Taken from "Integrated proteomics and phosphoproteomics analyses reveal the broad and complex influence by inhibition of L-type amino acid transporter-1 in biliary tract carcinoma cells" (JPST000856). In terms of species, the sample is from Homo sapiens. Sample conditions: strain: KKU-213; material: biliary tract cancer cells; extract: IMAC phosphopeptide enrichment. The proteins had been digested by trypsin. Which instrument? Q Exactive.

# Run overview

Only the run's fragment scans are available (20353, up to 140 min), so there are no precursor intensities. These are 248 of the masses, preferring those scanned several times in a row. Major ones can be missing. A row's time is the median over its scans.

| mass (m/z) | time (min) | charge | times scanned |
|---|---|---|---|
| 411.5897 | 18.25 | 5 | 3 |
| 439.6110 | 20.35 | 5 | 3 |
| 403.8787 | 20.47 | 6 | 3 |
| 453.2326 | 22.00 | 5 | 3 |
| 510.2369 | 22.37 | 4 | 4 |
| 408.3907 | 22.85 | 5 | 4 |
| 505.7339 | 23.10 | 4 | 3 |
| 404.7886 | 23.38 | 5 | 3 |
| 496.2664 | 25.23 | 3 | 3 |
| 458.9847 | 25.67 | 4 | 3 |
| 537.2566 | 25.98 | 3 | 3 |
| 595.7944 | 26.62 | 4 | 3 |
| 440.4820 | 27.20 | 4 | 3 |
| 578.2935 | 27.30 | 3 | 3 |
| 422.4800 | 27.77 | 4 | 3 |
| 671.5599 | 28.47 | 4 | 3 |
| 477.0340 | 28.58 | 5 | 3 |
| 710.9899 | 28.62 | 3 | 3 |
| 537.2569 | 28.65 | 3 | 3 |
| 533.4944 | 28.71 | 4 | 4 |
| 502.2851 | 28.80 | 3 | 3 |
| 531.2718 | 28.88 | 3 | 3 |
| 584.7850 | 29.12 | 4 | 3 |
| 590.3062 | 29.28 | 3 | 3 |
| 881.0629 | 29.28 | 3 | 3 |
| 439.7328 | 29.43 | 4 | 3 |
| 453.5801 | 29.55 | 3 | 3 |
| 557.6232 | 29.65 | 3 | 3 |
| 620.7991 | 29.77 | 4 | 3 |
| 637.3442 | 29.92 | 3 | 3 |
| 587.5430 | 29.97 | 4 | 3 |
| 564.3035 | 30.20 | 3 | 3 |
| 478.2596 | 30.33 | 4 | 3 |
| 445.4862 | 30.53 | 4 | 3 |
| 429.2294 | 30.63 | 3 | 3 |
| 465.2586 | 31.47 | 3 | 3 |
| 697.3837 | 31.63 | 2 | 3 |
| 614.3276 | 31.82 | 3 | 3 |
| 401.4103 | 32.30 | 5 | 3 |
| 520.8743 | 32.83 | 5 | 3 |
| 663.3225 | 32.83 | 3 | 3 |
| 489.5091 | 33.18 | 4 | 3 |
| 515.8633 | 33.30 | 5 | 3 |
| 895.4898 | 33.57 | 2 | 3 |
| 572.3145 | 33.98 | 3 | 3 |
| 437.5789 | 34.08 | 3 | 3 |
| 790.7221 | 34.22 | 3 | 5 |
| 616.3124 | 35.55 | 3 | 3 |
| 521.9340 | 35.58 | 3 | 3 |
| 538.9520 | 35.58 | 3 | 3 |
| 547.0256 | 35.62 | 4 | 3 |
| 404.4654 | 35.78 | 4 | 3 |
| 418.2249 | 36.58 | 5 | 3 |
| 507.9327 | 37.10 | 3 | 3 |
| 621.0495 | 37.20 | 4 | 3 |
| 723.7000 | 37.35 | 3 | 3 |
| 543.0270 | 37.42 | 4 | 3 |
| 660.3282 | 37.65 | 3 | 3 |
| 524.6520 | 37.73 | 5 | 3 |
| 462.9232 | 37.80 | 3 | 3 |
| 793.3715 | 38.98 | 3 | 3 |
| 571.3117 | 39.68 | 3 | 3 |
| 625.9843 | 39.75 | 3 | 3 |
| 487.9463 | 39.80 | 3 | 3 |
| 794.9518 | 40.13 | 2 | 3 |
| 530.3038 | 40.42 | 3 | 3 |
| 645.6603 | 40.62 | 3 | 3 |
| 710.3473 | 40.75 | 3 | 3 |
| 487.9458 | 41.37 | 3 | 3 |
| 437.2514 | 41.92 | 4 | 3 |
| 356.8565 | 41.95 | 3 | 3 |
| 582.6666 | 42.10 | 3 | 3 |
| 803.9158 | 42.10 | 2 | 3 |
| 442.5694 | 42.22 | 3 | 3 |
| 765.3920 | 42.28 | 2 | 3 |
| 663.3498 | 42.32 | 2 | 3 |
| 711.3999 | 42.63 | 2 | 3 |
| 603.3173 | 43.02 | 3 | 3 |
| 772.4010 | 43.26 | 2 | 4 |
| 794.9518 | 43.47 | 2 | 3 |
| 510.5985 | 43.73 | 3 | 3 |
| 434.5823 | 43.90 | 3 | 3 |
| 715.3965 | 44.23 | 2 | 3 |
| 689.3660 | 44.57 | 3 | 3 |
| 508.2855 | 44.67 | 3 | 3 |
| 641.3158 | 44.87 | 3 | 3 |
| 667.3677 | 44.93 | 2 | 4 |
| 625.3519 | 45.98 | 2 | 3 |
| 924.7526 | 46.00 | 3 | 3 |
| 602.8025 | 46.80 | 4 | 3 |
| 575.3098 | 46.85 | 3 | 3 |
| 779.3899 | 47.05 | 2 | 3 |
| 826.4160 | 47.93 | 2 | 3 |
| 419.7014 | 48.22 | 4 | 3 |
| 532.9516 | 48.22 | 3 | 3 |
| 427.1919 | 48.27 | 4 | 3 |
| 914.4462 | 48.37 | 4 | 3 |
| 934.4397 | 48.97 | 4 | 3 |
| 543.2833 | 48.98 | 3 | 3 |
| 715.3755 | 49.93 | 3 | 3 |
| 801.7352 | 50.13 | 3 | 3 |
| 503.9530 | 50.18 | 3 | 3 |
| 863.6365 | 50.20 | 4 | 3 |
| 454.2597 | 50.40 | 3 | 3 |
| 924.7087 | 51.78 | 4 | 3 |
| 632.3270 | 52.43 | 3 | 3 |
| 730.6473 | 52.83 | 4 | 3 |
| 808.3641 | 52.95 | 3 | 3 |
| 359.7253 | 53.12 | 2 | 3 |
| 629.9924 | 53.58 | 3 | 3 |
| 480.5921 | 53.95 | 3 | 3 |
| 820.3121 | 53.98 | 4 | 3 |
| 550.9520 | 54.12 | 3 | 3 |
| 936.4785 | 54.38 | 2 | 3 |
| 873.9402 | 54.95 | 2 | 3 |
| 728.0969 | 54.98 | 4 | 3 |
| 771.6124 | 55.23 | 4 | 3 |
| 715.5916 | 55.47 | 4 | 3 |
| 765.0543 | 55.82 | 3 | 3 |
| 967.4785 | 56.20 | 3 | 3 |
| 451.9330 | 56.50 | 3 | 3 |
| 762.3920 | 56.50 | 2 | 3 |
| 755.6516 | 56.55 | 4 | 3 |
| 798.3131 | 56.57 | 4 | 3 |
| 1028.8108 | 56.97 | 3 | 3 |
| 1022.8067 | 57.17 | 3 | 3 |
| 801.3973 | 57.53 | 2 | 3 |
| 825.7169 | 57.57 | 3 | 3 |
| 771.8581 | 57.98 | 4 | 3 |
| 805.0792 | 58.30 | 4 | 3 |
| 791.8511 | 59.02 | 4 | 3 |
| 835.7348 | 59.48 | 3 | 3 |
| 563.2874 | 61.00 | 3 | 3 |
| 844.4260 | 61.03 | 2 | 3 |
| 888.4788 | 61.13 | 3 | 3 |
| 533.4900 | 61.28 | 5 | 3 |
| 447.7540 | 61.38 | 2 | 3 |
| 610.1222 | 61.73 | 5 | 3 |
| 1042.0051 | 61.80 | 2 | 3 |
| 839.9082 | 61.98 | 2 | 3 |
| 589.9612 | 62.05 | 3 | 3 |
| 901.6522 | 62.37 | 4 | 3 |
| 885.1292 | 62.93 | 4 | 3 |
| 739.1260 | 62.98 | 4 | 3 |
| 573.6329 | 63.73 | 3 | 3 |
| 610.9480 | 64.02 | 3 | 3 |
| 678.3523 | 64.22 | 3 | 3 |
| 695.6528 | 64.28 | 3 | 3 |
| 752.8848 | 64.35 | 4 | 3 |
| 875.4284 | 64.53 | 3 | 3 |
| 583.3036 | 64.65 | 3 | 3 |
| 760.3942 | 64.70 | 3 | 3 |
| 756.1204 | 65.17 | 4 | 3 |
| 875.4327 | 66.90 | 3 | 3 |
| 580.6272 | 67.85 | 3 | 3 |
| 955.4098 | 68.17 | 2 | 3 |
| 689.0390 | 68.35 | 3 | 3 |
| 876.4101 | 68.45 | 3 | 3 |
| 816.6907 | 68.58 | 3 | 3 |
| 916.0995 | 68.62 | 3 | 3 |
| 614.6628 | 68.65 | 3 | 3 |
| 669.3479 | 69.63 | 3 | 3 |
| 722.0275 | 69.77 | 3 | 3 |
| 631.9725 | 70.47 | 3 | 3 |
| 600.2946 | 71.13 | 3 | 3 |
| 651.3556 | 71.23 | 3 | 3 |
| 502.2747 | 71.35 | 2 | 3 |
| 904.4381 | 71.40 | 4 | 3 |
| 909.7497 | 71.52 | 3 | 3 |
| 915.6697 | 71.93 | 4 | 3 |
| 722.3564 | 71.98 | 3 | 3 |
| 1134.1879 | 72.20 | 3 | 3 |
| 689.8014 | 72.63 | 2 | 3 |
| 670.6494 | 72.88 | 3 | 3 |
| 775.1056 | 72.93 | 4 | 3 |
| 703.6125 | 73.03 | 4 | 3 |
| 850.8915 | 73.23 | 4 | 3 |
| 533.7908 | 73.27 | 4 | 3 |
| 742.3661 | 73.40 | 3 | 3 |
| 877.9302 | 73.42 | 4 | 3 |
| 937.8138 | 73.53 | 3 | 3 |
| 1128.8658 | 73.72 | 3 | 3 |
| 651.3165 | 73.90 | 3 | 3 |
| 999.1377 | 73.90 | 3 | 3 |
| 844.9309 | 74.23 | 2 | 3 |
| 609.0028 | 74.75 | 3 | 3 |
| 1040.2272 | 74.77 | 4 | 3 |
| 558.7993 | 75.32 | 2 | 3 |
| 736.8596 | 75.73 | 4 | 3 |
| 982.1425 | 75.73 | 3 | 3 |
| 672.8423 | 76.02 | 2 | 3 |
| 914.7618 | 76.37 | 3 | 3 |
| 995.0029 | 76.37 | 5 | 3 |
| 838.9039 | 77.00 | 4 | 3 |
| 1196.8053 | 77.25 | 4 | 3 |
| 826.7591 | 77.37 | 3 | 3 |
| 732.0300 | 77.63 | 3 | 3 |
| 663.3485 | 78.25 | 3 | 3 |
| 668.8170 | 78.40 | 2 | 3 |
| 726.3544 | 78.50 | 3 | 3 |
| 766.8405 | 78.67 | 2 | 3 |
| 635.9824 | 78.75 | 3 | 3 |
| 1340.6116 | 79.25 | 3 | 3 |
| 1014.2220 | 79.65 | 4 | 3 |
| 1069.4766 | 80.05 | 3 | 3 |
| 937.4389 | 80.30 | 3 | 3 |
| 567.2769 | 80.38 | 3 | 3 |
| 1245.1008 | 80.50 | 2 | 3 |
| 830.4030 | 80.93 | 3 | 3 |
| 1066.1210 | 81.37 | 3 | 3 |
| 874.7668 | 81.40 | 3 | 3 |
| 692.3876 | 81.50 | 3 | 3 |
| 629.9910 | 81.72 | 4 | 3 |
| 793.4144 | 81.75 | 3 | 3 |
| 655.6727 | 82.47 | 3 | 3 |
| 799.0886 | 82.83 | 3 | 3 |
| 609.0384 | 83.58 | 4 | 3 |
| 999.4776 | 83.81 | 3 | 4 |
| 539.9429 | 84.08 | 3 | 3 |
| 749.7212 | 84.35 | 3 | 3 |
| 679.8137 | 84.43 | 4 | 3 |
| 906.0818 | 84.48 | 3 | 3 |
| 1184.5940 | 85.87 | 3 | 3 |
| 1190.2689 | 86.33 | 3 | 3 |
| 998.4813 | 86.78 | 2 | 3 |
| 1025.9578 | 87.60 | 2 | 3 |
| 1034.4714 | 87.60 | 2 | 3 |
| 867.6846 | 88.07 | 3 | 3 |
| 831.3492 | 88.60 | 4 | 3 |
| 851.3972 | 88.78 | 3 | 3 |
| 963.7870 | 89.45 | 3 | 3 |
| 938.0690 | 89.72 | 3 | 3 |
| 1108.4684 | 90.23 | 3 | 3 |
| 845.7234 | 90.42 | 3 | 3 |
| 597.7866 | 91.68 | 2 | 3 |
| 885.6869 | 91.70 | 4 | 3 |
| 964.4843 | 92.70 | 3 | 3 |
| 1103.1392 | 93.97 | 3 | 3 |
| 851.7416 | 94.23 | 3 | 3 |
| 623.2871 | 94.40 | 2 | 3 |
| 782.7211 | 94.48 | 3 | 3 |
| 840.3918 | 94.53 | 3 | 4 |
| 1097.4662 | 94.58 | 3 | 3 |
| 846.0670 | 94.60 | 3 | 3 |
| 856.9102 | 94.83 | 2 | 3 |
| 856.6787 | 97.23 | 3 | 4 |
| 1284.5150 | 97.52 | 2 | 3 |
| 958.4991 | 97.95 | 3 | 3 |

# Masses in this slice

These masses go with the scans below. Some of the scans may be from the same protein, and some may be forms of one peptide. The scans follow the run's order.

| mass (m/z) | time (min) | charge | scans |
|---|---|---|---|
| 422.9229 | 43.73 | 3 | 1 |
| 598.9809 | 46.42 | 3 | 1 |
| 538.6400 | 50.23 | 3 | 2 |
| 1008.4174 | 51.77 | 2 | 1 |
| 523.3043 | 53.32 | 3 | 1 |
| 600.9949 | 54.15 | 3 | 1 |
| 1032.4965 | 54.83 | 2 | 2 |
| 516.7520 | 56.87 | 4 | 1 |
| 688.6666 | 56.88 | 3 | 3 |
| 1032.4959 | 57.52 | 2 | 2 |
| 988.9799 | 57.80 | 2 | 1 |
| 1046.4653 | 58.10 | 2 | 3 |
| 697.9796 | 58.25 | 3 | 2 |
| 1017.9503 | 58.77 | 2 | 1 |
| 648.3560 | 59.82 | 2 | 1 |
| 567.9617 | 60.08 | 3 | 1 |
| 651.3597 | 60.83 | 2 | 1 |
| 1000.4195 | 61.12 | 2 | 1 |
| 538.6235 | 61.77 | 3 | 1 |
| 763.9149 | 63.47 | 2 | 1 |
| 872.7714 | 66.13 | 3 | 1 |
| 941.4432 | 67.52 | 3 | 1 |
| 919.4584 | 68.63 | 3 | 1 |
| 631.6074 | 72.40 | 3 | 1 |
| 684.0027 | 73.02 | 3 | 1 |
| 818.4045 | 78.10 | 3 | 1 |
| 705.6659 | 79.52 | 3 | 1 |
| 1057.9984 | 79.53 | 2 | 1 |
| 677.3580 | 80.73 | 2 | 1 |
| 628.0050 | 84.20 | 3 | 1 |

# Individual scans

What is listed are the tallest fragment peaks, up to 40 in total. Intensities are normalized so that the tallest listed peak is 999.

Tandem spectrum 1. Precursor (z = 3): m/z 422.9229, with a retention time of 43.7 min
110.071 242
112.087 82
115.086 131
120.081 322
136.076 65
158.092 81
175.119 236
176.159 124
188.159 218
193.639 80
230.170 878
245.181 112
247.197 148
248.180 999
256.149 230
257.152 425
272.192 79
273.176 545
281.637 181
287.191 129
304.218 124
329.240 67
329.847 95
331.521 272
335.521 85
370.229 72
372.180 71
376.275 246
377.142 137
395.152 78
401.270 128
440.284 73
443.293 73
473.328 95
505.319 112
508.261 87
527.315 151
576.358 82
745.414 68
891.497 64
Assigned peaks: y1 +K(+229.16) = 376.275, y2 +E = 505.319, y3 +A = 576.358, b1^2 +(+229.16)-R = 193.639, b6 = 891.497, b2-NH3 = 440.284, b3-NH3 = 527.315, b5-NH3 = 745.414, Imm-R-NH3 = 112.087, Imm-F = 120.081, whole tag = 230.170
Best candidate: (+229.16)-RASFAEK(+229.16), likely, 65%
Protein: Plectin (PLEC, Q15149), if the peptide is right

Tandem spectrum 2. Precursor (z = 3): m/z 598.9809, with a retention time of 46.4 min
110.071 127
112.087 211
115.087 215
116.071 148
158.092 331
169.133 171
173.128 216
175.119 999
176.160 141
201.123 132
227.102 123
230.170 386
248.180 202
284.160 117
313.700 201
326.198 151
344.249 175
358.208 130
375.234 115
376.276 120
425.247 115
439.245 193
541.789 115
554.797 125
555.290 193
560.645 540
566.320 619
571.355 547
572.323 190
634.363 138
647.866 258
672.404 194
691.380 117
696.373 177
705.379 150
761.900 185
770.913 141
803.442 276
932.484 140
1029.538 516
Assigned peaks: y1 +R = 175.119, y3 +SL = 375.234, y5 +PV = 571.355, y6 +T = 672.404, y7 +M = 803.442, y8 +E = 932.484, y9 +P = 1029.538, y1-NH3 = 158.092, y3-NH3 = 358.208, b11-H3PO4^2 = 705.379, precursor-H3PO4^3 = 566.320, SL-CO internal = 173.128, SL internal = 201.123, PE internal = 227.102, PVS internal = 284.160, Imm-R-NH3 = 112.087, whole tag = 230.170
Best candidate: (+229.16)-RGS(+79.97)RPEMTPVSLR, near certain, 99%
Protein: GAS2-like protein 1 (GAS2L1, Q99501)

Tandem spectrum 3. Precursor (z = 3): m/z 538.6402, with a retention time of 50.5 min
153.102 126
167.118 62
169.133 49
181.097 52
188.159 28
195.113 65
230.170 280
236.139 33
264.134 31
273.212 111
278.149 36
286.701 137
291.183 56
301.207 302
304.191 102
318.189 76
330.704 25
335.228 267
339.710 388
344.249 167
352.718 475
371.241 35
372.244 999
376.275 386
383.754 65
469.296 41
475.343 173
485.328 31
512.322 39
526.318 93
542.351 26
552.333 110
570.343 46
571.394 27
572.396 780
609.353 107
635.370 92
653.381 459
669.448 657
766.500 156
Assigned peaks: y1 +K(+229.16) = 376.275, y2 +V = 475.343, y3 +P = 572.396, y3^2 = 286.701, y4 +P = 669.448, y4^2 = 335.228, y5 +P = 766.500, y5^2 = 383.754, b1 +(+229.16)-A = 301.207, b2 +A = 372.244, b3 +P = 469.296, b4 +T = 570.343, b4-H2O = 552.333, b5-H3PO4 = 653.381, a1 = 273.212, a2 = 344.249, a4 = 542.351, PP-CO internal = 167.118, PP internal = 195.113, whole tag = 230.170
Best candidate: (+229.16)-AAPTT(+79.97)PPPPVK(+229.16), near certain, 98%
Protein: NCK-interacting protein with SH3 domain (NCKIPSD, Q9NZQ3)

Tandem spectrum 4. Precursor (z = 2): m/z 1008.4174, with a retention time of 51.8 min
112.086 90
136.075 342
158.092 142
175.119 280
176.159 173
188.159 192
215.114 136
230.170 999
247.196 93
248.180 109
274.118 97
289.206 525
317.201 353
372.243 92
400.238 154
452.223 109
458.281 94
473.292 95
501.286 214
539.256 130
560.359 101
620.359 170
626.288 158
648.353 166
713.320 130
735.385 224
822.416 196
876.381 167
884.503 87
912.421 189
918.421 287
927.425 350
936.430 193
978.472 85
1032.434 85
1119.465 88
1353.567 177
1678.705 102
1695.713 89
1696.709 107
Assigned peaks: y1 +R = 175.119, y4 +GYG = 452.223, y5 +S = 539.256, y6 +S = 626.288, y7 +S = 713.320, y8 +Y = 876.381, b1 +(+229.16)-S = 317.201, y1-NH3 = 158.092, y2-NH3 = 215.114, y10-H3PO4 = 1032.434, y11-H3PO4 = 1119.465, y13-H3PO4 = 1353.567, b2-CH4SO = 400.238, b3-CH4SO = 501.286, b4-CH4SO = 648.353, b5-CH4SO = 735.385, b6-CH4SO = 822.416, a1 = 289.206, Imm-R-NH3 = 112.086, Imm-Y = 136.075, whole tag = 230.170
Best candidate: (+229.16)-SM(+15.99)TFSSSS(+79.97)YSSSGYGR, toss-up, 50%; or (+229.16)-SM(+15.99)TFSSS(+79.97)SYSSSGYGR, long shot, 30%; or (+229.16)-SM(+15.99)TFSS(+79.97)SSYSSSGYGR, long shot, 15%
Protein: Plectin (PLEC, Q15149)

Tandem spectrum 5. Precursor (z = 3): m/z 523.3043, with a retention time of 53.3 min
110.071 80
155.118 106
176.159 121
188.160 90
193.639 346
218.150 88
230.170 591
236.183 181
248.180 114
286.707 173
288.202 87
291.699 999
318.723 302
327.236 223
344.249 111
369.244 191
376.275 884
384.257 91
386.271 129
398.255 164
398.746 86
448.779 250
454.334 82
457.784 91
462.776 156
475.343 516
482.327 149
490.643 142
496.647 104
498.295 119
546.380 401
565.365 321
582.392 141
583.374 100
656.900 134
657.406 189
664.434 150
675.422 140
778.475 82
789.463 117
Assigned peaks: y1 +K(+229.16) = 376.275, y2 +V = 475.343, y3 +A = 546.380, y4 +E = 675.422, y5 +N = 789.463, b1 +(+229.16)-R = 386.271, b1^2 = 193.639, y4-H2O = 657.406, b2-NH3 = 482.327, b3-H3PO4 = 582.392, b3-H3PO4^2 = 291.699, b5-H3PO4^2 = 398.255, b6-H3PO4^2 = 462.776, b7-H3PO4^2 = 498.295, precursor-H3PO4^3 = 490.643, whole tag = 230.170
Best candidate: (+229.16)-RLT(+79.97)VNEAVK(+229.16), near certain, 99%
Protein: Plectin (PLEC, Q15149)

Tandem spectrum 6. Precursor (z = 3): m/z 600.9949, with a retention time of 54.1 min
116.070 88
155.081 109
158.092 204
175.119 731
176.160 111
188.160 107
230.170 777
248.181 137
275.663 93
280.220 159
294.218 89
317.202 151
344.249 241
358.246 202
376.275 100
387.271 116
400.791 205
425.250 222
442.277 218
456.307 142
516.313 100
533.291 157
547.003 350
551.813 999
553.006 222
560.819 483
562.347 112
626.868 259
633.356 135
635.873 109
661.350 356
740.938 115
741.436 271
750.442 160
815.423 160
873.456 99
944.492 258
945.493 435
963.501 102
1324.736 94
Assigned peaks: y1 +R = 175.119, y3 +LV = 387.271, y4 +E = 516.313, b1^2 +(+229.16)-K(+229.16) = 294.218, b2^2 +Q = 358.246, y1-NH3 = 158.092, b4-H3PO4^2 = 456.307, whole tag = 230.170
Best candidate: (+229.16)-K(+229.16)QIT(+79.97)M(+15.99)EELVR, near certain, 99%
Protein: Plectin (PLEC, Q15149)

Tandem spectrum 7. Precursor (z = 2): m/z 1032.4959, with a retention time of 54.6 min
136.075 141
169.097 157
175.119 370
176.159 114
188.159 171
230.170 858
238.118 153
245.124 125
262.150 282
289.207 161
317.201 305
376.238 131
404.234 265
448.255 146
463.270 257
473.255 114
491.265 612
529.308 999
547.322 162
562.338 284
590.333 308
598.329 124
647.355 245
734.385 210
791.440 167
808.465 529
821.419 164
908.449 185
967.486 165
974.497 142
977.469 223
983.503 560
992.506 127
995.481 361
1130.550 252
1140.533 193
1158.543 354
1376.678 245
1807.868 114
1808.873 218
Assigned peaks: y1 +R = 175.119, y2 +S = 262.150, y5 +PAV = 529.308, b1 +(+229.16)-S = 317.201, b2 +S = 404.234, b3 +S = 491.265, b4 +V = 590.333, b5 +G = 647.355, b6 +S = 734.385, b7 +S = 821.419, b8 +S = 908.449, b9 +S = 995.481, b10 +Y = 1158.543, y2-NH3 = 245.124, y6-H3PO4 = 598.329, y8-H3PO4 = 808.465, y14-H3PO4 = 1376.678, b3-H2O = 473.255, b9-H2O = 977.469, b10-H2O = 1140.533, a1 = 289.207, a2 = 376.238, a3 = 463.270, a4 = 562.338, a9 = 967.486, a10 = 1130.550, precursor-H3PO4^2 = 983.503, PA internal = 169.097, Imm-Y = 136.075, whole tag = 230.170
Best candidate: (+229.16)-SSSVGSSSSYPIS(+79.97)PAVSR, near certain, 99%
Protein: Plectin (PLEC, Q15149)

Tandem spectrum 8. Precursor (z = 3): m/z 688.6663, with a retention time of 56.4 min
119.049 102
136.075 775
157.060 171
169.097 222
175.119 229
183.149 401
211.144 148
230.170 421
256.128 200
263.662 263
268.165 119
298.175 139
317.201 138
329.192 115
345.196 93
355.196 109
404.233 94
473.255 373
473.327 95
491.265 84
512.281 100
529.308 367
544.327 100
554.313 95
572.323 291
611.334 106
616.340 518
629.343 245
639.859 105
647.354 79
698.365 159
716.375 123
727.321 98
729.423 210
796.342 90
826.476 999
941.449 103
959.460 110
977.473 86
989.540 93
Same neutral mass as scan 7, in a different charge state, but 2 min later. A modification may sit on another residue here, which would move the fragments between the two sites. The peaks in common include scan 7's b1, b2, y1 and y5.
Assigned peaks: y1 +R = 175.119, y5 = 529.308, y6 +S = 616.340, y7 +I = 729.423, y8 +P = 826.476, y9 +Y = 989.540, b1 +(+229.16)-S = 317.201, b2 +S = 404.233, b5 +S(+79.97)VG = 727.321, y5-NH3 = 512.281, b3-H3PO4 = 473.255, b4-H3PO4 = 572.323, b5-H3PO4 = 629.343, b6-H3PO4 = 716.375, b6-H2O = 796.342, b9-H3PO4 = 977.473, PA internal = 169.097, PI-CO internal = 183.149, PI internal = 211.144, SPA internal = 256.128, PAV internal = 268.165, PIS internal = 298.175, SPAV internal = 355.196, Imm-Y = 136.075, whole tag = 230.170
Best candidate: (+229.16)-SSS(+79.97)VGSSSSYPISPAVSR, likely, 70%; or (+229.16)-SSSVGS(+79.97)SSSYPISPAVSR, long shot, 20%
Protein: Plectin (PLEC, Q15149)

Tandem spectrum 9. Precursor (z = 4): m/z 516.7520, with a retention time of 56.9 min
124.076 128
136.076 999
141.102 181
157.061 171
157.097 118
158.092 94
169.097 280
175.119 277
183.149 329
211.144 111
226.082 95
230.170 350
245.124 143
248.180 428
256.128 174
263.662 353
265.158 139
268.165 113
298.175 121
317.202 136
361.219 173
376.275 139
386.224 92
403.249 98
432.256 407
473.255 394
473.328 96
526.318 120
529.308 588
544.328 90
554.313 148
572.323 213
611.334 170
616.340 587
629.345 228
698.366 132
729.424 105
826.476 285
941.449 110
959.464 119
Same neutral mass as scan 7, at another charge, but 2 min later. A modification may sit on another residue here, which would move the fragments between the two sites. Shared peaks include scan 7's b1, y1 and y5.
Assigned peaks: y1 +R = 175.119, y3 +VS = 361.219, y4 +A = 432.256, y5 +P = 529.308, y5^2 = 265.158, y6 +S = 616.340, y7 +I = 729.424, y8 +P = 826.476, b1 +(+229.16)-S = 317.202, y1-NH3 = 158.092, y2-NH3 = 245.124, b2-H3PO4 = 386.224, b3-H3PO4 = 473.255, b4-H3PO4 = 572.323, b5-H3PO4 = 629.345, PA-CO internal = 141.102, VG internal = 157.097, PA internal = 169.097, PI-CO internal = 183.149, PI internal = 211.144, SPA internal = 256.128, PAV internal = 268.165, PIS internal = 298.175, Imm-Y = 136.076, whole tag = 230.170
Best candidate: (+229.16)-SS(+79.97)SVGSSSSYPISPAVSR, toss-up, 60%; or (+229.16)-SSS(+79.97)VGSSSSYPISPAVSR, long shot, 30%
Protein: Plectin (PLEC, Q15149)

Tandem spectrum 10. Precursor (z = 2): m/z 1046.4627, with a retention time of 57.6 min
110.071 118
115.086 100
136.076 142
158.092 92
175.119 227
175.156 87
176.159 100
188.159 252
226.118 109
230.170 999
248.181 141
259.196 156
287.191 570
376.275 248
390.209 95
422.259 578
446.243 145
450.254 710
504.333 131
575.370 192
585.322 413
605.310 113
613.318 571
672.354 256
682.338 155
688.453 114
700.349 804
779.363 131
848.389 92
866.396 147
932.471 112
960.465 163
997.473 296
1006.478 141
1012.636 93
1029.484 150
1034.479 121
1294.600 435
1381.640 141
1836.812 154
Assigned peaks: y1 +R = 175.119, y4 +AGS = 390.209, y9 = 779.363, y10 +S = 866.396, b1 +(+229.16)-G = 287.191, b2 +Y = 450.254, b3 +Y = 613.318, b4 +S = 700.349, b6 +PY = 960.465, y1-NH3 = 158.092, y10-H2O = 848.389, y12-H3PO4 = 1034.479, y14-H3PO4 = 1294.600, y15-H3PO4 = 1381.640, b4-H2O = 682.338, b7-H3PO4 = 1029.484, a1 = 259.196, a2 = 422.259, a3 = 585.322, a4 = 672.354, a6 = 932.471, precursor-H3PO4^2 = 997.473, Imm-Y = 136.076, whole tag = 230.170
Best candidate: (+229.16)-GYYSPYS(+79.97)VSGSGSTAGSR, very likely, 85%; or (+229.16)-GYYSPYSVS(+79.97)GSGSTAGSR, long shot, 10%
Protein: Plectin (PLEC, Q15149)

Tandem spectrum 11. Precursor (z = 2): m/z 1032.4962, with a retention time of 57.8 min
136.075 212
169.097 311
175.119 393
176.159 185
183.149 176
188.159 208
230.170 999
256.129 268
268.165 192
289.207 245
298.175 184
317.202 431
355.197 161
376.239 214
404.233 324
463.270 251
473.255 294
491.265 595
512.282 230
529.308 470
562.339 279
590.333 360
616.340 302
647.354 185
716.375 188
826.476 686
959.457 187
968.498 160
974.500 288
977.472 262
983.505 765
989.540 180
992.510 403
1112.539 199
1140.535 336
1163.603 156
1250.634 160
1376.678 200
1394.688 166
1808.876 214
Same precursor as scan 7, but 3 min later. A modification may sit on another residue here, which would move the fragments between the two sites. The peaks in common include that scan's b1, b2, b3, b4, b5, y1 and y5.
Assigned peaks: y1 +R = 175.119, y5 = 529.308, y6 +S = 616.340, y8 +PI = 826.476, y9 +Y = 989.540, y11 +SS = 1163.603, y12 +S = 1250.634, b1 +(+229.16)-S = 317.202, b2 +S = 404.233, b3 +S = 491.265, b4 +V = 590.333, b5 +G = 647.354, y5-NH3 = 512.282, y14-H3PO4 = 1376.678, b3-H2O = 473.255, b6-H3PO4 = 716.375, b9-H3PO4 = 977.472, b10-H3PO4 = 1140.535, a1 = 289.207, a2 = 376.239, a3 = 463.270, a4 = 562.339, precursor-H3PO4^2 = 983.505, PA internal = 169.097, SPA internal = 256.129, PAV internal = 268.165, PIS internal = 298.175, SPAV internal = 355.197, Imm-Y = 136.075, whole tag = 230.170
Best candidate: (+229.16)-SSSVGS(+79.97)SSSYPISPAVSR, very likely, 95%
Protein: Plectin (PLEC, Q15149)

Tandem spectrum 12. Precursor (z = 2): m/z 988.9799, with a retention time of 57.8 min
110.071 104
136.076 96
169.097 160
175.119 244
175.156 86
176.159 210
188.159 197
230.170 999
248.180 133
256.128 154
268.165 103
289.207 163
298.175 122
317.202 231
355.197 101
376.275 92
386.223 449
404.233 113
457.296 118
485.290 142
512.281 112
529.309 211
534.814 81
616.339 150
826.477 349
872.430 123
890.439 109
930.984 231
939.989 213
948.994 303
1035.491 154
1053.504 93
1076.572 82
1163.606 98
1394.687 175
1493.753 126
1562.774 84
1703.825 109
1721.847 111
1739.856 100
Against scan 7, the neutral mass is about 87.03 Da lighter. Shared peaks include scan 7's b1, y1 and y5.
Assigned peaks: y1 +R = 175.119, y5 = 529.309, y6 +S = 616.339, y8 +PI = 826.477, y10 +SY = 1076.572, y11 +S = 1163.606, y14 +GSS = 1394.687, y15 +V = 1493.753, b1 +(+229.16)-S = 317.202, y5-NH3 = 512.281, y16-H3PO4 = 1562.774, b2-H3PO4 = 386.223, b3-H3PO4 = 485.290, b8-H3PO4 = 890.439, b9-H3PO4 = 1053.504, a1 = 289.207, precursor-H3PO4^2 = 939.989, PA internal = 169.097, SPA internal = 256.128, PAV internal = 268.165, PIS internal = 298.175, SPAV internal = 355.197, Imm-Y = 136.076, whole tag = 230.170
Best candidate: (+229.16)-SS(+79.97)VGSSSSYPISPAVSR, very likely, 90%
Protein: Plectin (PLEC, Q15149)

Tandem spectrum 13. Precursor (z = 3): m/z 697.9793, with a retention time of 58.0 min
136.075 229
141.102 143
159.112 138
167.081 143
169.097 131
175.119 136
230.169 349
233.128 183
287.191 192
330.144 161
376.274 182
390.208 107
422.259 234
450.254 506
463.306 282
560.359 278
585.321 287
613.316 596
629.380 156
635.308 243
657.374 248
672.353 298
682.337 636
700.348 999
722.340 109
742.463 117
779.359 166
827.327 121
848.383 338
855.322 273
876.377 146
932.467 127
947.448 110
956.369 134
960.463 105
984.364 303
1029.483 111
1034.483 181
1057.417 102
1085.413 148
Same neutral mass as scan 10, in a different charge state and at about the same time. A modification may sit on another residue here, which would move the fragments between the two sites. The peaks in common include scan 10's b1, b2, b3, b4, b6, y1, y4 and y9.
Assigned peaks: y1 +R = 175.119, y4 +AGS = 390.208, y7 +GST = 635.308, y8 +S = 722.340, y9 +G = 779.359, b1 +(+229.16)-G = 287.191, b2 +Y = 450.254, b3 +Y = 613.316, b4 +S = 700.348, b6 +PY = 960.463, y10-H3PO4 = 848.383, y11-H3PO4 = 947.448, y12-H3PO4 = 1034.483, b4-H2O = 682.337, b7-H2O = 1029.483, a2 = 422.259, a3 = 585.321, a4 = 672.353, a6 = 932.467, Imm-Y = 136.075, whole tag = 230.169
Best candidate: (+229.16)-GYYSPYSVS(+79.97)GSGSTAGSR, near certain, 98%
Protein: Plectin (PLEC, Q15149)

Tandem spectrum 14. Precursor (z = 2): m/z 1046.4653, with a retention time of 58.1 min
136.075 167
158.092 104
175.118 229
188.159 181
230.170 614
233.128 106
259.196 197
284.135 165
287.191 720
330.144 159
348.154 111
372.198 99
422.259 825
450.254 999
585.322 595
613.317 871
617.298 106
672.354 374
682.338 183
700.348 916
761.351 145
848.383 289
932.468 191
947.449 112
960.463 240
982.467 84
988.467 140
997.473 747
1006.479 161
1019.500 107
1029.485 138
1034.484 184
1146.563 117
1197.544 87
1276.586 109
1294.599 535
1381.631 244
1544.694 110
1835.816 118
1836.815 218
Assigned peaks: y1 +R = 175.118, b1 +(+229.16)-G = 287.191, b2 +Y = 450.254, b3 +Y = 613.317, b4 +S = 700.348, b6 +PY = 960.463, b8 +SV = 1146.563, y1-NH3 = 158.092, y4-H2O = 372.198, y7-H3PO4 = 617.298, y9-H3PO4 = 761.351, y10-H3PO4 = 848.383, y11-H3PO4 = 947.449, y12-H3PO4 = 1034.484, y13-H3PO4 = 1197.544, y14-H3PO4 = 1294.599, y15-H3PO4 = 1381.631, y16-H3PO4 = 1544.694, b4-H2O = 682.338, b7-H2O = 1029.485, a1 = 259.196, a2 = 422.259, a3 = 585.322, a4 = 672.354, a6 = 932.468, precursor-H3PO4^2 = 997.473, YSP-H2O internal = 330.144, YSP internal = 348.154, Imm-Y = 136.075, whole tag = 230.170
Best candidate: (+229.16)-GYYSPYSVSGSGS(+79.97)TAGSR, toss-up, 40%; or (+229.16)-GYYSPYSVSGS(+79.97)GSTAGSR, long shot, 30%; or (+229.16)-GYYSPYSVSGSGSTAGS(+79.97)R, long shot, 25%
Protein: Plectin (PLEC, Q15149)

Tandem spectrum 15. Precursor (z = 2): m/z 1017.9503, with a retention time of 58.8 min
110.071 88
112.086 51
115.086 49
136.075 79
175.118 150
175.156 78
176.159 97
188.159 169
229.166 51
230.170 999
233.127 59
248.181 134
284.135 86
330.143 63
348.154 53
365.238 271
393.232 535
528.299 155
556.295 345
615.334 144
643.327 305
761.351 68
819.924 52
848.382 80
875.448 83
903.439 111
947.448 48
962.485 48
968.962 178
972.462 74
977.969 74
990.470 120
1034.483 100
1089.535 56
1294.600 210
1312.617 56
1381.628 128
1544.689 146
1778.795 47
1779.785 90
Assigned peaks: y1 +R = 175.118, b1 +(+229.16)-Y = 393.232, b2 +Y = 556.295, b3 +S = 643.327, b5 +PY = 903.439, b6 +S = 990.470, b7 +V = 1089.535, y9-H3PO4 = 761.351, y10-H3PO4 = 848.382, y11-H3PO4 = 947.448, y12-H3PO4 = 1034.483, y14-H3PO4 = 1294.600, y15-H3PO4 = 1381.628, y16-H3PO4 = 1544.689, b6-H2O = 972.462, a1 = 365.238, a2 = 528.299, a3 = 615.334, a5 = 875.448, precursor-H3PO4^2 = 968.962, YSP-H2O internal = 330.143, YSP internal = 348.154, Imm-R-NH3 = 112.086, Imm-Y = 136.075, whole tag = 230.170
Best candidate: (+229.16)-YYSPYSVSGSGSTAGS(+79.97)R, long shot, 30%; or (+229.16)-YYSPYSVSGSGS(+79.97)TAGSR, long shot, 25%; or (+229.16)-YYSPYSVSGS(+79.97)GSTAGSR, long shot, 25%; or (+229.16)-YYSPYSVSGSGST(+79.97)AGSR, long shot, 15%
Protein: Plectin (PLEC, Q15149)

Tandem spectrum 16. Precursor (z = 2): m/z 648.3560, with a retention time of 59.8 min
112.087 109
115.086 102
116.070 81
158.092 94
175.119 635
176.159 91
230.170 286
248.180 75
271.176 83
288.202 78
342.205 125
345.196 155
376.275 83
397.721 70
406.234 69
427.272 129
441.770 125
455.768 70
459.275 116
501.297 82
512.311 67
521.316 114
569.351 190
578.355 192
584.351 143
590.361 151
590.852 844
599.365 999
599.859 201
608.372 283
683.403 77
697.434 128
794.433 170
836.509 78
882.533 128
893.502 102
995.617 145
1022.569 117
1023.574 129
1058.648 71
Assigned peaks: y1 +R = 175.119, y2 +L = 288.202, b1 +(+229.16)-D = 345.196, b2 +R = 501.297, y1-NH3 = 158.092, y2-NH3 = 271.176, y5-H3PO4 = 584.351, y6-H3PO4 = 697.434, y7-H3PO4^2 = 427.272, b4-H3PO4 = 683.403, b4-H3PO4^2 = 342.205, b5-H3PO4^2 = 406.234, b6-H3PO4^2 = 455.768, b7-H3PO4^2 = 512.311, precursor-H3PO4^2 = 599.365, Imm-R-NH3 = 112.087, whole tag = 230.170
Best candidate: (+229.16)-DRLS(+79.97)QVLR, near certain, 99%
Protein: Endoplasmic reticulum transmembrane helix translocase (ATP13A1, Q9HD20)

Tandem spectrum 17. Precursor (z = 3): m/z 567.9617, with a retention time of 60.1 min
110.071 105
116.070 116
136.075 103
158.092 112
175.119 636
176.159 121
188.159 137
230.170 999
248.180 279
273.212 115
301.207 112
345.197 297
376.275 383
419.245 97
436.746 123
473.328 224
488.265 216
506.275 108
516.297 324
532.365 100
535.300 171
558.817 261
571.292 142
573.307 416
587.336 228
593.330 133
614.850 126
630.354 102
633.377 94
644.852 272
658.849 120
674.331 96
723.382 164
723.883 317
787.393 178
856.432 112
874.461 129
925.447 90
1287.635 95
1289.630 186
Assigned peaks: y1 +R = 175.119, y3 +MI = 419.245, b1 +(+229.16)-D = 345.197, b3 +LD = 573.307, b6^2 +K(+229.16)AD = 558.817, y1-NH3 = 158.092, y4-H3PO4 = 488.265, y6-H3PO4 = 674.331, y7-H3PO4^2 = 516.297, y9-H3PO4^2 = 630.354, b7-H3PO4^2 = 593.330, b8-H3PO4^2 = 658.849, precursor-H3PO4^3 = 535.300, whole tag = 230.170
Best candidate: (+229.16)-DLDK(+229.16)ADS(+79.97)MIR, near certain, 99%
Protein: Plectin (PLEC, Q15149)

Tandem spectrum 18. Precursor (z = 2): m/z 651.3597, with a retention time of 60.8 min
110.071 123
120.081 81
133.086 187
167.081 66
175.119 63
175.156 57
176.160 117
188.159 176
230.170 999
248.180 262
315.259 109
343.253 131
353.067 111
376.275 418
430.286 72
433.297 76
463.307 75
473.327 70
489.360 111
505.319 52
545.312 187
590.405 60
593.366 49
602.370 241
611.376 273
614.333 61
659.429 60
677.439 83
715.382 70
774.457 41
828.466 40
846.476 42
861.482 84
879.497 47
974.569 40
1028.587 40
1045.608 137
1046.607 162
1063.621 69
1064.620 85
Assigned peaks: y1 +K(+229.16) = 376.275, y2 +L = 489.360, y3 +T = 590.405, b1 +(+229.16)-I = 343.253, b2 +S = 430.286, b3 +D = 545.312, y4-H3PO4 = 659.429, y5-H3PO4 = 774.457, y6-H3PO4 = 861.482, b4-H3PO4 = 614.333, b5-H3PO4 = 715.382, b6-H3PO4 = 828.466, a1 = 315.259, precursor-H3PO4^2 = 602.370, whole tag = 230.170
Best candidate: (+229.16)-ISDS(+79.97)TLK(+229.16), very likely, 95%
Protein: U5 small nuclear ribonucleoprotein 200 kDa helicase (SNRNP200, O75643) (or a close relative)

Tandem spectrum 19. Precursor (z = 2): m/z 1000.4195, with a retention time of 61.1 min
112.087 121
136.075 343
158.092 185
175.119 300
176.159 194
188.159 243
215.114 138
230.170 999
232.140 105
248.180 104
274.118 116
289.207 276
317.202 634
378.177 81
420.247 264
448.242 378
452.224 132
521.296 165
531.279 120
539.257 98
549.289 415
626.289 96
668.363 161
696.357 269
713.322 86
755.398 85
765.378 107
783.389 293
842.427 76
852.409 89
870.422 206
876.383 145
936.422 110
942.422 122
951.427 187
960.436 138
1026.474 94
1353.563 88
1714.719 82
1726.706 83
Assigned peaks: y1 +R = 175.119, y2 +G = 232.140, y4 +GY = 452.224, y5 +S = 539.257, y6 +S = 626.289, y7 +S = 713.322, y8 +Y = 876.383, b1 +(+229.16)-S = 317.202, b2 +M = 448.242, b3 +T = 549.289, b4 +F = 696.357, b5 +S = 783.389, b6 +S = 870.422, y1-NH3 = 158.092, y2-NH3 = 215.114, y3-NH3 = 378.177, y13-H3PO4 = 1353.563, b3-H2O = 531.279, b5-H2O = 765.378, b6-H2O = 852.409, b8-H3PO4 = 1026.474, a1 = 289.207, a2 = 420.247, a3 = 521.296, a4 = 668.363, a5 = 755.398, a6 = 842.427, precursor-H3PO4^2 = 951.427, Imm-R-NH3 = 112.087, Imm-Y = 136.075, whole tag = 230.170
Best candidate: (+229.16)-SMTFSSSS(+79.97)YSSSGYGR, likely, 70%; or (+229.16)-SMTFSSS(+79.97)SYSSSGYGR, long shot, 25%
Protein: Plectin (PLEC, Q15149)

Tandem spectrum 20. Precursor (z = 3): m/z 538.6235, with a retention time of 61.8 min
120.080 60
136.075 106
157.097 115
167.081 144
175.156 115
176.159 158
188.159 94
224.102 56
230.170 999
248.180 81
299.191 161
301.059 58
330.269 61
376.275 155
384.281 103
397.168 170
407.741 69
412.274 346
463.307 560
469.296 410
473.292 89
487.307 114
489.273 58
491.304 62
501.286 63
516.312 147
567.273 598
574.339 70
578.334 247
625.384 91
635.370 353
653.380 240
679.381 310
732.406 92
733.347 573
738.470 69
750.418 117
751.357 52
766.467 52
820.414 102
Assigned peaks: y2 +K(+229.16)S = 463.307, y3 +D = 578.334, y4 +T = 679.381, y5 +A = 750.418, b1 +(+229.16)-S(+79.97) = 397.168, b3 +LG = 567.273, b5 +PS = 751.357, y5-H2O = 732.406, b2-H3PO4 = 412.274, b3-H3PO4 = 469.296, b5-H3PO4 = 653.380, b5-H2O = 733.347, b6-H3PO4 = 766.467, DK(+229.16) internal = 473.292, TDK(+229.16) internal = 574.339, whole tag = 230.170
Best candidate: (+229.16)-S(+79.97)LGPSLATDK(+229.16)S, near certain, 99%
Protein: Thioredoxin-related transmembrane protein 1 (TMX1, Q9H3N1)

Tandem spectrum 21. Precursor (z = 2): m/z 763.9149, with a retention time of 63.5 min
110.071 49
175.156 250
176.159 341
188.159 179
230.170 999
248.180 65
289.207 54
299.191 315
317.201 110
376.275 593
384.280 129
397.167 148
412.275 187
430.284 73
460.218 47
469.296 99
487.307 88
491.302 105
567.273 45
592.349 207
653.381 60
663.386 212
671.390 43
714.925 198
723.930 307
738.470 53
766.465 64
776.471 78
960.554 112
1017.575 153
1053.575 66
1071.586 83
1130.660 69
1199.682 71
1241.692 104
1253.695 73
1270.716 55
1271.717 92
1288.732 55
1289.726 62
Against scan 20, this peptide measures about 87.03 Da lighter. Shared peaks include that scan's b1 and b3. Shifted by that mass: that scan's y2 to 376.275 (y1 here), y3 to 491.302 (y2 here), y4 to 592.349 (y3 here), y5 to 663.386 (y4 here).
Assigned peaks: y1 +K(+229.16) = 376.275, y2 +D = 491.302, y3 +T = 592.349, y4 +A = 663.386, y5 +L = 776.471, y7 +PS = 960.554, y8 +G = 1017.575, y9 +L = 1130.660, b1 +(+229.16)-S(+79.97) = 397.167, b3 +LG = 567.273, b2-H3PO4 = 412.275, b3-H3PO4 = 469.296, b5-H3PO4 = 653.381, b6-H3PO4 = 766.465, b9-H3PO4 = 1053.575, precursor-H3PO4^2 = 714.925, whole tag = 230.170
Best candidate: (+229.16)-S(+79.97)LGPSLATDK(+229.16), near certain, 99%
Protein: Thioredoxin-related transmembrane protein 1 (TMX1, Q9H3N1)

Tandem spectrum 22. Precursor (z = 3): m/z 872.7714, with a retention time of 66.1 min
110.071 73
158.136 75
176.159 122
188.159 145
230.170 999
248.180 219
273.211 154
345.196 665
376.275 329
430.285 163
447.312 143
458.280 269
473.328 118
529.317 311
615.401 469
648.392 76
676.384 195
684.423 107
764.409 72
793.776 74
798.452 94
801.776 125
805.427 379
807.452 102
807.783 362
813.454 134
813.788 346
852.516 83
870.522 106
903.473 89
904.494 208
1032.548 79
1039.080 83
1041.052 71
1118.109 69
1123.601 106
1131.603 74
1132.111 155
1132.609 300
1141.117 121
Assigned peaks: y1 +K(+229.16) = 376.275, y2 +A = 447.312, y4 +PA = 615.401, b1 +(+229.16)-D = 345.196, b2 +L = 458.280, b3 +A = 529.317, b4 +F = 676.384, b5 +E = 805.427, b6 +V = 904.494, y5-H3PO4 = 684.423, y7-H3PO4 = 852.516, a2 = 430.285, a4 = 648.392, whole tag = 230.170
Best candidate: (+229.16)-DLAFEVPERGS(+79.97)RPAS(+79.97)PAAK(+229.16), near certain, 99%
Protein: KAT8 regulatory NSL complex subunit 3 (KANSL3, Q9P2N6)

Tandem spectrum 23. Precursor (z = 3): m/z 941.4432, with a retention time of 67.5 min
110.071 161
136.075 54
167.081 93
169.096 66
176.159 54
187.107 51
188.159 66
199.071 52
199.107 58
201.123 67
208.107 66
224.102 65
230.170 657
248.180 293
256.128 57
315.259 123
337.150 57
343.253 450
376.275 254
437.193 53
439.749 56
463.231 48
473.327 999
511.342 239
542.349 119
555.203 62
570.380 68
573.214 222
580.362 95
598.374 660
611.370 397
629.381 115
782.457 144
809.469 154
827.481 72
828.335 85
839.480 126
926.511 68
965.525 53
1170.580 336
Assigned peaks: y1 +K(+229.16) = 376.275, y2 +P = 473.327, y6^2 = 463.231, b1 +(+229.16)-L = 343.253, b3 +PA = 511.342, b4 +S = 598.374, b6 +PS = 782.457, b7 +G = 839.480, b8 +S = 926.511, b10 +ED = 1170.580, y3-H3PO4 = 542.349, y4-H3PO4 = 629.381, y6-H3PO4 = 827.481, b4-H2O = 580.362, a1 = 315.259, a4 = 570.380, PA internal = 169.096, SV internal = 187.107, PT internal = 199.107, LS internal = 201.123, PAS internal = 256.128, PSGSED internal = 573.214, whole tag = 230.170
Best candidate: (+229.16)-LPASPSGSEDLSSVSSS(+79.97)PTSS(+79.97)PK(+229.16), toss-up, 40%; or (+229.16)-LPASPSGSEDLSSVS(+79.97)SSPTSS(+79.97)PK(+229.16), long shot, 15%; or (+229.16)-LPASPSGSEDLSSVSS(+79.97)SPTSS(+79.97)PK(+229.16), long shot, 15%; or (+229.16)-LPASPSGSEDLSS(+79.97)VSSSPTSS(+79.97)PK(+229.16), long shot, 10%
Protein: KAT8 regulatory NSL complex subunit 3 (KANSL3, Q9P2N6)

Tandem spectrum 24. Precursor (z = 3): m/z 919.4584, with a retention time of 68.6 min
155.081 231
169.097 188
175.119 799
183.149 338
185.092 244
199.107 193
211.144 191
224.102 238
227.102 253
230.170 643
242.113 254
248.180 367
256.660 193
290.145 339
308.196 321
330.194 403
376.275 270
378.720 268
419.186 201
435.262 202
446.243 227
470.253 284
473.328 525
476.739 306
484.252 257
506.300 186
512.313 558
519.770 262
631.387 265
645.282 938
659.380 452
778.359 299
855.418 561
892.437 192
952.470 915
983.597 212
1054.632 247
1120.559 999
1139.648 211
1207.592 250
Assigned peaks: y1 +R = 175.119, y2 +D = 290.145, y3 +E = 419.186, y5 +PE = 645.282, y7 +PL = 855.418, y8 +P = 952.470, y8^2 = 476.739, y10 +PA = 1120.559, y11 +S = 1207.592, b6^2 = 484.252, b7^2 +A = 519.770, b3-H3PO4 = 512.313, b3-H3PO4^2 = 256.660, b4-H3PO4 = 659.380, b4-H3PO4^2 = 330.194, b5-H3PO4^2 = 378.720, b6-H3PO4^2 = 435.262, b8-H3PO4^2 = 506.300, b10-H3PO4 = 1139.648, GP internal = 155.081, PA internal = 169.097, PL-CO internal = 183.149, PS internal = 185.092, PE-CO internal = 199.107, PL internal = 211.144, GPS-H2O internal = 224.102, PE internal = 227.102, GPS internal = 242.113, PPL internal = 308.196, whole tag = 230.170
Best candidate: (+229.16)-RGS(+79.97)FPLAAAGPSQSPAPPLPEEDR, near certain, 99%
Protein: Polyisoprenoid diphosphate/phosphate phosphohydrolase PLPP6 (PLPP6, Q8IY26)

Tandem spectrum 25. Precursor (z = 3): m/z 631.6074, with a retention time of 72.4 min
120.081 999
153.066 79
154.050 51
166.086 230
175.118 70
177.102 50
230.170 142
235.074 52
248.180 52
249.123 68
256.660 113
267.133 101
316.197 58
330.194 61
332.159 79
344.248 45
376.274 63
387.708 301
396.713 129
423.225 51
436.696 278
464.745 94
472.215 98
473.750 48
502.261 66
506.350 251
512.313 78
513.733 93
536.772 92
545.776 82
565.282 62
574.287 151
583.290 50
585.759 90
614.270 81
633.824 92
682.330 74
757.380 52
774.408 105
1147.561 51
Assigned peaks: y1 +F = 166.086, y2 +T = 267.133, b5^2 = 436.696, b6^2 +A = 472.215, y2-H2O = 249.123, b3-H3PO4 = 512.313, b3-H3PO4^2 = 256.660, b4-H3PO4^2 = 330.194, b5-H3PO4 = 774.408, b5-H3PO4^2 = 387.708, b6-H3PO4^2 = 423.225, b7-H3PO4^2 = 473.750, b7-H2O^2 = 513.733, b8-H3PO4^2 = 502.261, b9-H3PO4^2 = 545.776, b9-H2O^2 = 585.759, b10-H3PO4 = 1147.561, b10-H3PO4^2 = 574.287, b10-H2O^2 = 614.270, SM(+15.99) internal = 235.074, Imm-F = 120.081, whole tag = 230.170
Best candidate: (+229.16)-RGS(+79.97)FDATGSGFSM(+15.99)TF, near certain, 99%
Protein: Plectin (PLEC, Q15149)

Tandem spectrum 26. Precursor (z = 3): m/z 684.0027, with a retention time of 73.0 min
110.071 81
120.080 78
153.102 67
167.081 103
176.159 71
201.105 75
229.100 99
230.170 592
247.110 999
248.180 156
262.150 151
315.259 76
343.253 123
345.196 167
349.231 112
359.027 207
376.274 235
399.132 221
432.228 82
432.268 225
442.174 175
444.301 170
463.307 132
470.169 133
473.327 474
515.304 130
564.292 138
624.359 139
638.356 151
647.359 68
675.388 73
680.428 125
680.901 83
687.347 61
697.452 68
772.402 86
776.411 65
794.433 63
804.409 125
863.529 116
Assigned peaks: y2 +PM = 247.110, b1 +(+229.16)-L = 343.253, b2 +T = 444.301, b4 +PR = 697.452, b4^2 = 349.231, b10^2 = 687.347, y2-H2O = 229.100, b4-NH3 = 680.428, b6-H3PO4 = 863.529, b6-H3PO4^2 = 432.268, b8-H2O^2 = 564.292, b10-H3PO4^2 = 638.356, a1 = 315.259, whole tag = 230.170
Best candidate: (+229.16)-LTPRPS(+79.97)PSPMIESTPM, likely, 80%
Protein: Transcription elongation factor SPT6 (SUPT6H, Q7KZ85), if the peptide is right

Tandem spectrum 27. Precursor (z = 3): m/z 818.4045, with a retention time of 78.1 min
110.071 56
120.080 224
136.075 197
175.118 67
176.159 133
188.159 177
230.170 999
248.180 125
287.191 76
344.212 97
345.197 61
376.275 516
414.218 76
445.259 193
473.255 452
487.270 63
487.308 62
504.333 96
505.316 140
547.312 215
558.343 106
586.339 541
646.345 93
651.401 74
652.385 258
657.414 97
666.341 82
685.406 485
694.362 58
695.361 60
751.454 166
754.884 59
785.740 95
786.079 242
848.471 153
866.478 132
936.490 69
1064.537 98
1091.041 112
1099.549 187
Assigned peaks: y1 +K(+229.16) = 376.275, y2 +E = 505.316, y3 +F = 652.385, y4 +V = 751.454, y5 +D = 866.478, y7^2 +AR = 547.312, b1 +(+229.16)-G = 287.191, b2 +G = 344.212, b3 +E = 473.255, b4 +L = 586.339, b5 +V = 685.406, b6 +Y = 848.471, b8 +TD = 1064.537, y2-H2O = 487.308, y9-H3PO4^2 = 646.345, a3 = 445.259, a4 = 558.343, a5 = 657.414, precursor-H3PO4^3 = 785.740, Imm-F = 120.080, Imm-Y = 136.075, whole tag = 230.170, precursor-H3PO4^3 M+1 = 786.079
Best candidate: (+229.16)-GGELVYTDS(+79.97)EARDVFEK(+229.16), near certain, 98%
Protein: Plectin (PLEC, Q15149)

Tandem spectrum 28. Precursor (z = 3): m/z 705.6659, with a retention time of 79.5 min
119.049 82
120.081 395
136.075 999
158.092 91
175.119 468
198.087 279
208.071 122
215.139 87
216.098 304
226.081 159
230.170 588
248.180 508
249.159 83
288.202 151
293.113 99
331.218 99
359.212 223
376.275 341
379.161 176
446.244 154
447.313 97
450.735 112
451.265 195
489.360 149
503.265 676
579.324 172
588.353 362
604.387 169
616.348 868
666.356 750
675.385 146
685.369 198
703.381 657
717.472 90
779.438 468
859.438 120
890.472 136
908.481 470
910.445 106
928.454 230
Assigned peaks: y1 +R = 175.119, y2 +I = 288.202, y3 +Y = 451.265, y4 +Q = 579.324, y5 +S = 666.356, y6 +L = 779.438, y7 +E = 908.481, b1 +(+229.16)-E = 359.212, b2 +S = 446.244, b3 +G = 503.265, b4 +L = 616.348, b5 +S = 703.381, y1-NH3 = 158.092, y7-H2O = 890.472, b5-H2O = 685.369, b7-H3PO4 = 859.438, a1 = 331.218, a4 = 588.353, a5 = 675.385, SQ-H2O internal = 198.087, SQ internal = 216.098, YE internal = 293.113, SQY internal = 379.161, Imm-Y = 136.075, whole tag = 230.170
Best candidate: (+229.16)-ESGLSSS(+79.97)SYELSQYIR, toss-up, 45%; or (+229.16)-ESGLSSSS(+79.97)YELSQYIR, long shot, 30%; or (+229.16)-ESGLSS(+79.97)SSYELSQYIR, long shot, 20%; or (+229.16)-ESGLSSSSY(+79.97)ELSQYIR, long shot, 5%
Protein: Protein transport protein Sec16B (SEC16B, Q96JE7)

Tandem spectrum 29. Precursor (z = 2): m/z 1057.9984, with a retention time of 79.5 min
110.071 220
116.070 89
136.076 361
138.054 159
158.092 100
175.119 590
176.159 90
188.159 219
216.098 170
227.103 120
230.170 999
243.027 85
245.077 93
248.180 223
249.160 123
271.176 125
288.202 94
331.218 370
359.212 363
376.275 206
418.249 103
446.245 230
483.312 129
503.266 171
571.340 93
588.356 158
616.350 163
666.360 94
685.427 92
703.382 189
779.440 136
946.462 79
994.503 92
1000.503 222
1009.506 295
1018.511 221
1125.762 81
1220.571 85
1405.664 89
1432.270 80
Assigned peaks: y1 +R = 175.119, y2 +I = 288.202, y5 +SQY = 666.360, y6 +L = 779.440, b1 +(+229.16)-E = 359.212, b2 +S = 446.245, b3 +G = 503.266, b4 +L = 616.350, b5 +S = 703.382, y1-NH3 = 158.092, y2-NH3 = 271.176, b8-H3PO4 = 946.462, a1 = 331.218, a2 = 418.249, a4 = 588.356, SQ internal = 216.098, Imm-Y = 136.076, whole tag = 230.170
Best candidate: (+229.16)-ESGLSS(+79.97)SSYELSQYIR, toss-up, 45%; or (+229.16)-ESGLSSS(+79.97)SYELSQYIR, long shot, 25%; or (+229.16)-ESGLSSSS(+79.97)YELSQYIR, long shot, 20%; or (+229.16)-ESGLSSSSY(+79.97)ELSQYIR, long shot, 5%
Protein: Protein transport protein Sec16B (SEC16B, Q96JE7)

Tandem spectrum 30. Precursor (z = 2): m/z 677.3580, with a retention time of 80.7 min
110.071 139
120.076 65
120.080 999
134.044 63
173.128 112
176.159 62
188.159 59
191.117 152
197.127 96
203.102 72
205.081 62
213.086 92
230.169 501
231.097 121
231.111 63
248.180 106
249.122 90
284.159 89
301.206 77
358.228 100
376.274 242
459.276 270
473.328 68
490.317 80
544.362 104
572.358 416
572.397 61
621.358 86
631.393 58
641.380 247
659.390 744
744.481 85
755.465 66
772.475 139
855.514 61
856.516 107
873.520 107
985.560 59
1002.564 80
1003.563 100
Assigned peaks: y1 +D = 134.044, y2 +A = 205.081, b1 +(+229.16)-A = 301.206, b2 +G = 358.228, b3 +T = 459.276, b4 +L = 572.358, b5 +S = 659.390, b6 +I = 772.475, b7 +T = 873.520, b8 +E = 1002.564, b5-H2O = 641.380, b7-H2O = 855.514, a4 = 544.362, a5 = 631.393, a6 = 744.481, TE-CO internal = 203.102, TE-H2O internal = 213.086, TE internal = 231.097, Imm-F = 120.080, whole tag = 230.169, b8 M+1 = 1003.563
Best candidate: (+229.16)-AGTLSITEFAD, near certain, 99%
Protein: Plectin (PLEC, Q15149)

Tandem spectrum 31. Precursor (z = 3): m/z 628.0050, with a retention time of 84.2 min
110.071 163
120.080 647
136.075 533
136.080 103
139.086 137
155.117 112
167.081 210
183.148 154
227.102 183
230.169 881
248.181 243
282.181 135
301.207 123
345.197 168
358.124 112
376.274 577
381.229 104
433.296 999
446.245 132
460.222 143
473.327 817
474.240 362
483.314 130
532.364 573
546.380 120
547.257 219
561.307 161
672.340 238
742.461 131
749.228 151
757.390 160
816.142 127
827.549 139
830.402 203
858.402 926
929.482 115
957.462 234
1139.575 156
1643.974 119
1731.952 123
Assigned peaks: y1 +K(+229.16) = 376.274, y2 +G = 433.296, y3 +V = 532.364, b1 +(+229.16)-D = 345.197, b2 +E = 474.240, b4 +PT = 672.340, b6 +GE = 858.402, b7 +V = 957.462, y6-H3PO4 = 827.549, b9-H3PO4 = 1139.575, a2 = 446.245, a6 = 830.402, a7 = 929.482, EP internal = 227.102, whole tag = 230.169
Best candidate: (+229.16)-DEPTGEVLS(+79.97)LVGK(+229.16), near certain, 99%
Protein: U5 small nuclear ribonucleoprotein 200 kDa helicase (SNRNP200, O75643)

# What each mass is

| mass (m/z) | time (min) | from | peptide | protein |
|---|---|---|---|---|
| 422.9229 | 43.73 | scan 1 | (+229.16)-RASFAEK(+229.16) (uncertain) | PLEC, if the peptide is right |
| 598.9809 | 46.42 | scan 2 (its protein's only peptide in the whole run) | (+229.16)-RGS(+79.97)RPEMTPVSLR | GAS2L1 (rests on one peptide) |
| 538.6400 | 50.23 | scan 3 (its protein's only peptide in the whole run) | (+229.16)-AAPTT(+79.97)PPPPVK(+229.16) | NCKIPSD (rests on one peptide) |
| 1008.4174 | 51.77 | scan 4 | (+229.16)-SM(+15.99)TFSSSS(+79.97)YSSSGYGR (site uncertain) | PLEC |
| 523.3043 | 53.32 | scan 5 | (+229.16)-RLT(+79.97)VNEAVK(+229.16) | PLEC |
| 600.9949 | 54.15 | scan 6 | (+229.16)-K(+229.16)QIT(+79.97)M(+15.99)EELVR | PLEC |
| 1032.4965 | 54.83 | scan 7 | (+229.16)-SSSVGSSSSYPIS(+79.97)PAVSR | PLEC |
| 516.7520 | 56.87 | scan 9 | (+229.16)-SS(+79.97)SVGSSSSYPISPAVSR (site uncertain) | PLEC |
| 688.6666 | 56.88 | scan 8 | (+229.16)-SSS(+79.97)VGSSSSYPISPAVSR (site uncertain) | PLEC |
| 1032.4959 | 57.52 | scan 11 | (+229.16)-SSSVGS(+79.97)SSSYPISPAVSR | PLEC |
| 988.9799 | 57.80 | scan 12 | (+229.16)-SS(+79.97)VGSSSSYPISPAVSR | PLEC |
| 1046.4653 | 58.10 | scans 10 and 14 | (+229.16)-GYYSPYS(+79.97)VSGSGSTAGSR (site uncertain) | PLEC |
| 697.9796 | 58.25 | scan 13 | (+229.16)-GYYSPYSVS(+79.97)GSGSTAGSR | PLEC |
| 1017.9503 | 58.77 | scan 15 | (+229.16)-YYSPYSVSGSGSTAGS(+79.97)R (site uncertain) | PLEC |
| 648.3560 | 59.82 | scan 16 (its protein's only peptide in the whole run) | (+229.16)-DRLS(+79.97)QVLR | ATP13A1 (rests on one peptide) |
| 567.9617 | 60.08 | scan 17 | (+229.16)-DLDK(+229.16)ADS(+79.97)MIR | PLEC |
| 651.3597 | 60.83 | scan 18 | (+229.16)-ISDS(+79.97)TLK(+229.16) | SNRNP200 (or a close relative) |
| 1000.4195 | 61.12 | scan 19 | (+229.16)-SMTFSSSS(+79.97)YSSSGYGR (site uncertain) | PLEC |
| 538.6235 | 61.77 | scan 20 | (+229.16)-S(+79.97)LGPSLATDK(+229.16)S | TMX1 |
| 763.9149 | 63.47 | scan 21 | (+229.16)-S(+79.97)LGPSLATDK(+229.16) | TMX1 |
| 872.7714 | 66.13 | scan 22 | (+229.16)-DLAFEVPERGS(+79.97)RPAS(+79.97)PAAK(+229.16) | KANSL3 |
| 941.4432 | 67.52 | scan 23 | (+229.16)-LPASPSGSEDLSSVSSS(+79.97)PTSS(+79.97)PK(+229.16) (site uncertain) | KANSL3 |
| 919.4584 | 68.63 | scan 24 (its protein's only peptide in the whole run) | (+229.16)-RGS(+79.97)FPLAAAGPSQSPAPPLPEEDR | PLPP6 (rests on one peptide) |
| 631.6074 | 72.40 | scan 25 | (+229.16)-RGS(+79.97)FDATGSGFSM(+15.99)TF | PLEC |
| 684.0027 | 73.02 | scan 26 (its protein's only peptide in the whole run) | (+229.16)-LTPRPS(+79.97)PSPMIESTPM (uncertain) | SUPT6H, if the peptide is right (rests on one peptide) |
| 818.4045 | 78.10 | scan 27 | (+229.16)-GGELVYTDS(+79.97)EARDVFEK(+229.16) | PLEC |
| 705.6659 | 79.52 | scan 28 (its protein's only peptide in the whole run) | (+229.16)-ESGLSSS(+79.97)SYELSQYIR (site uncertain) | SEC16B (rests on one peptide) |
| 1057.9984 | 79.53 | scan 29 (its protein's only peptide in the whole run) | (+229.16)-ESGLSS(+79.97)SSYELSQYIR (site uncertain) | SEC16B (rests on one peptide) |
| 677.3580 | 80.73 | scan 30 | (+229.16)-AGTLSITEFAD | PLEC |
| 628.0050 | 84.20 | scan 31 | (+229.16)-DEPTGEVLS(+79.97)LVGK(+229.16) | SNRNP200 |

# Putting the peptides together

- Scans 4, 5, 6, 7, 8, 9, 10, 11, 12, 13, 14, 15, 17, 19, 25, 27 and 30: 11 peptides of Plectin (PLEC, Q15149). These scans cover residues 578-587, 2884-2892, 3028-3044, 4027-4036, 4361-4371, 4384-4401, 4610-4627 and 4640-4666 of its 4684 residues. Scan 1 may belong here too.
- Scans 18 and 31: 2 peptides of U5 small nuclear ribonucleoprotein 200 kDa helicase (SNRNP200, O75643). These scans cover residues 34-46 and 1604-1610 of its 2136 residues. 1 of the peptides could also come from a close relative.
- Scans 20 and 21: 2 peptides of Thioredoxin-related transmembrane protein 1 (TMX1, Q9H3N1). These scans cover residues 270-280 of its 280 residues.
- Scans 22 and 23: 2 peptides of KAT8 regulatory NSL complex subunit 3 (KANSL3, Q9P2N6). These scans cover residues 501-542 of its 904 residues.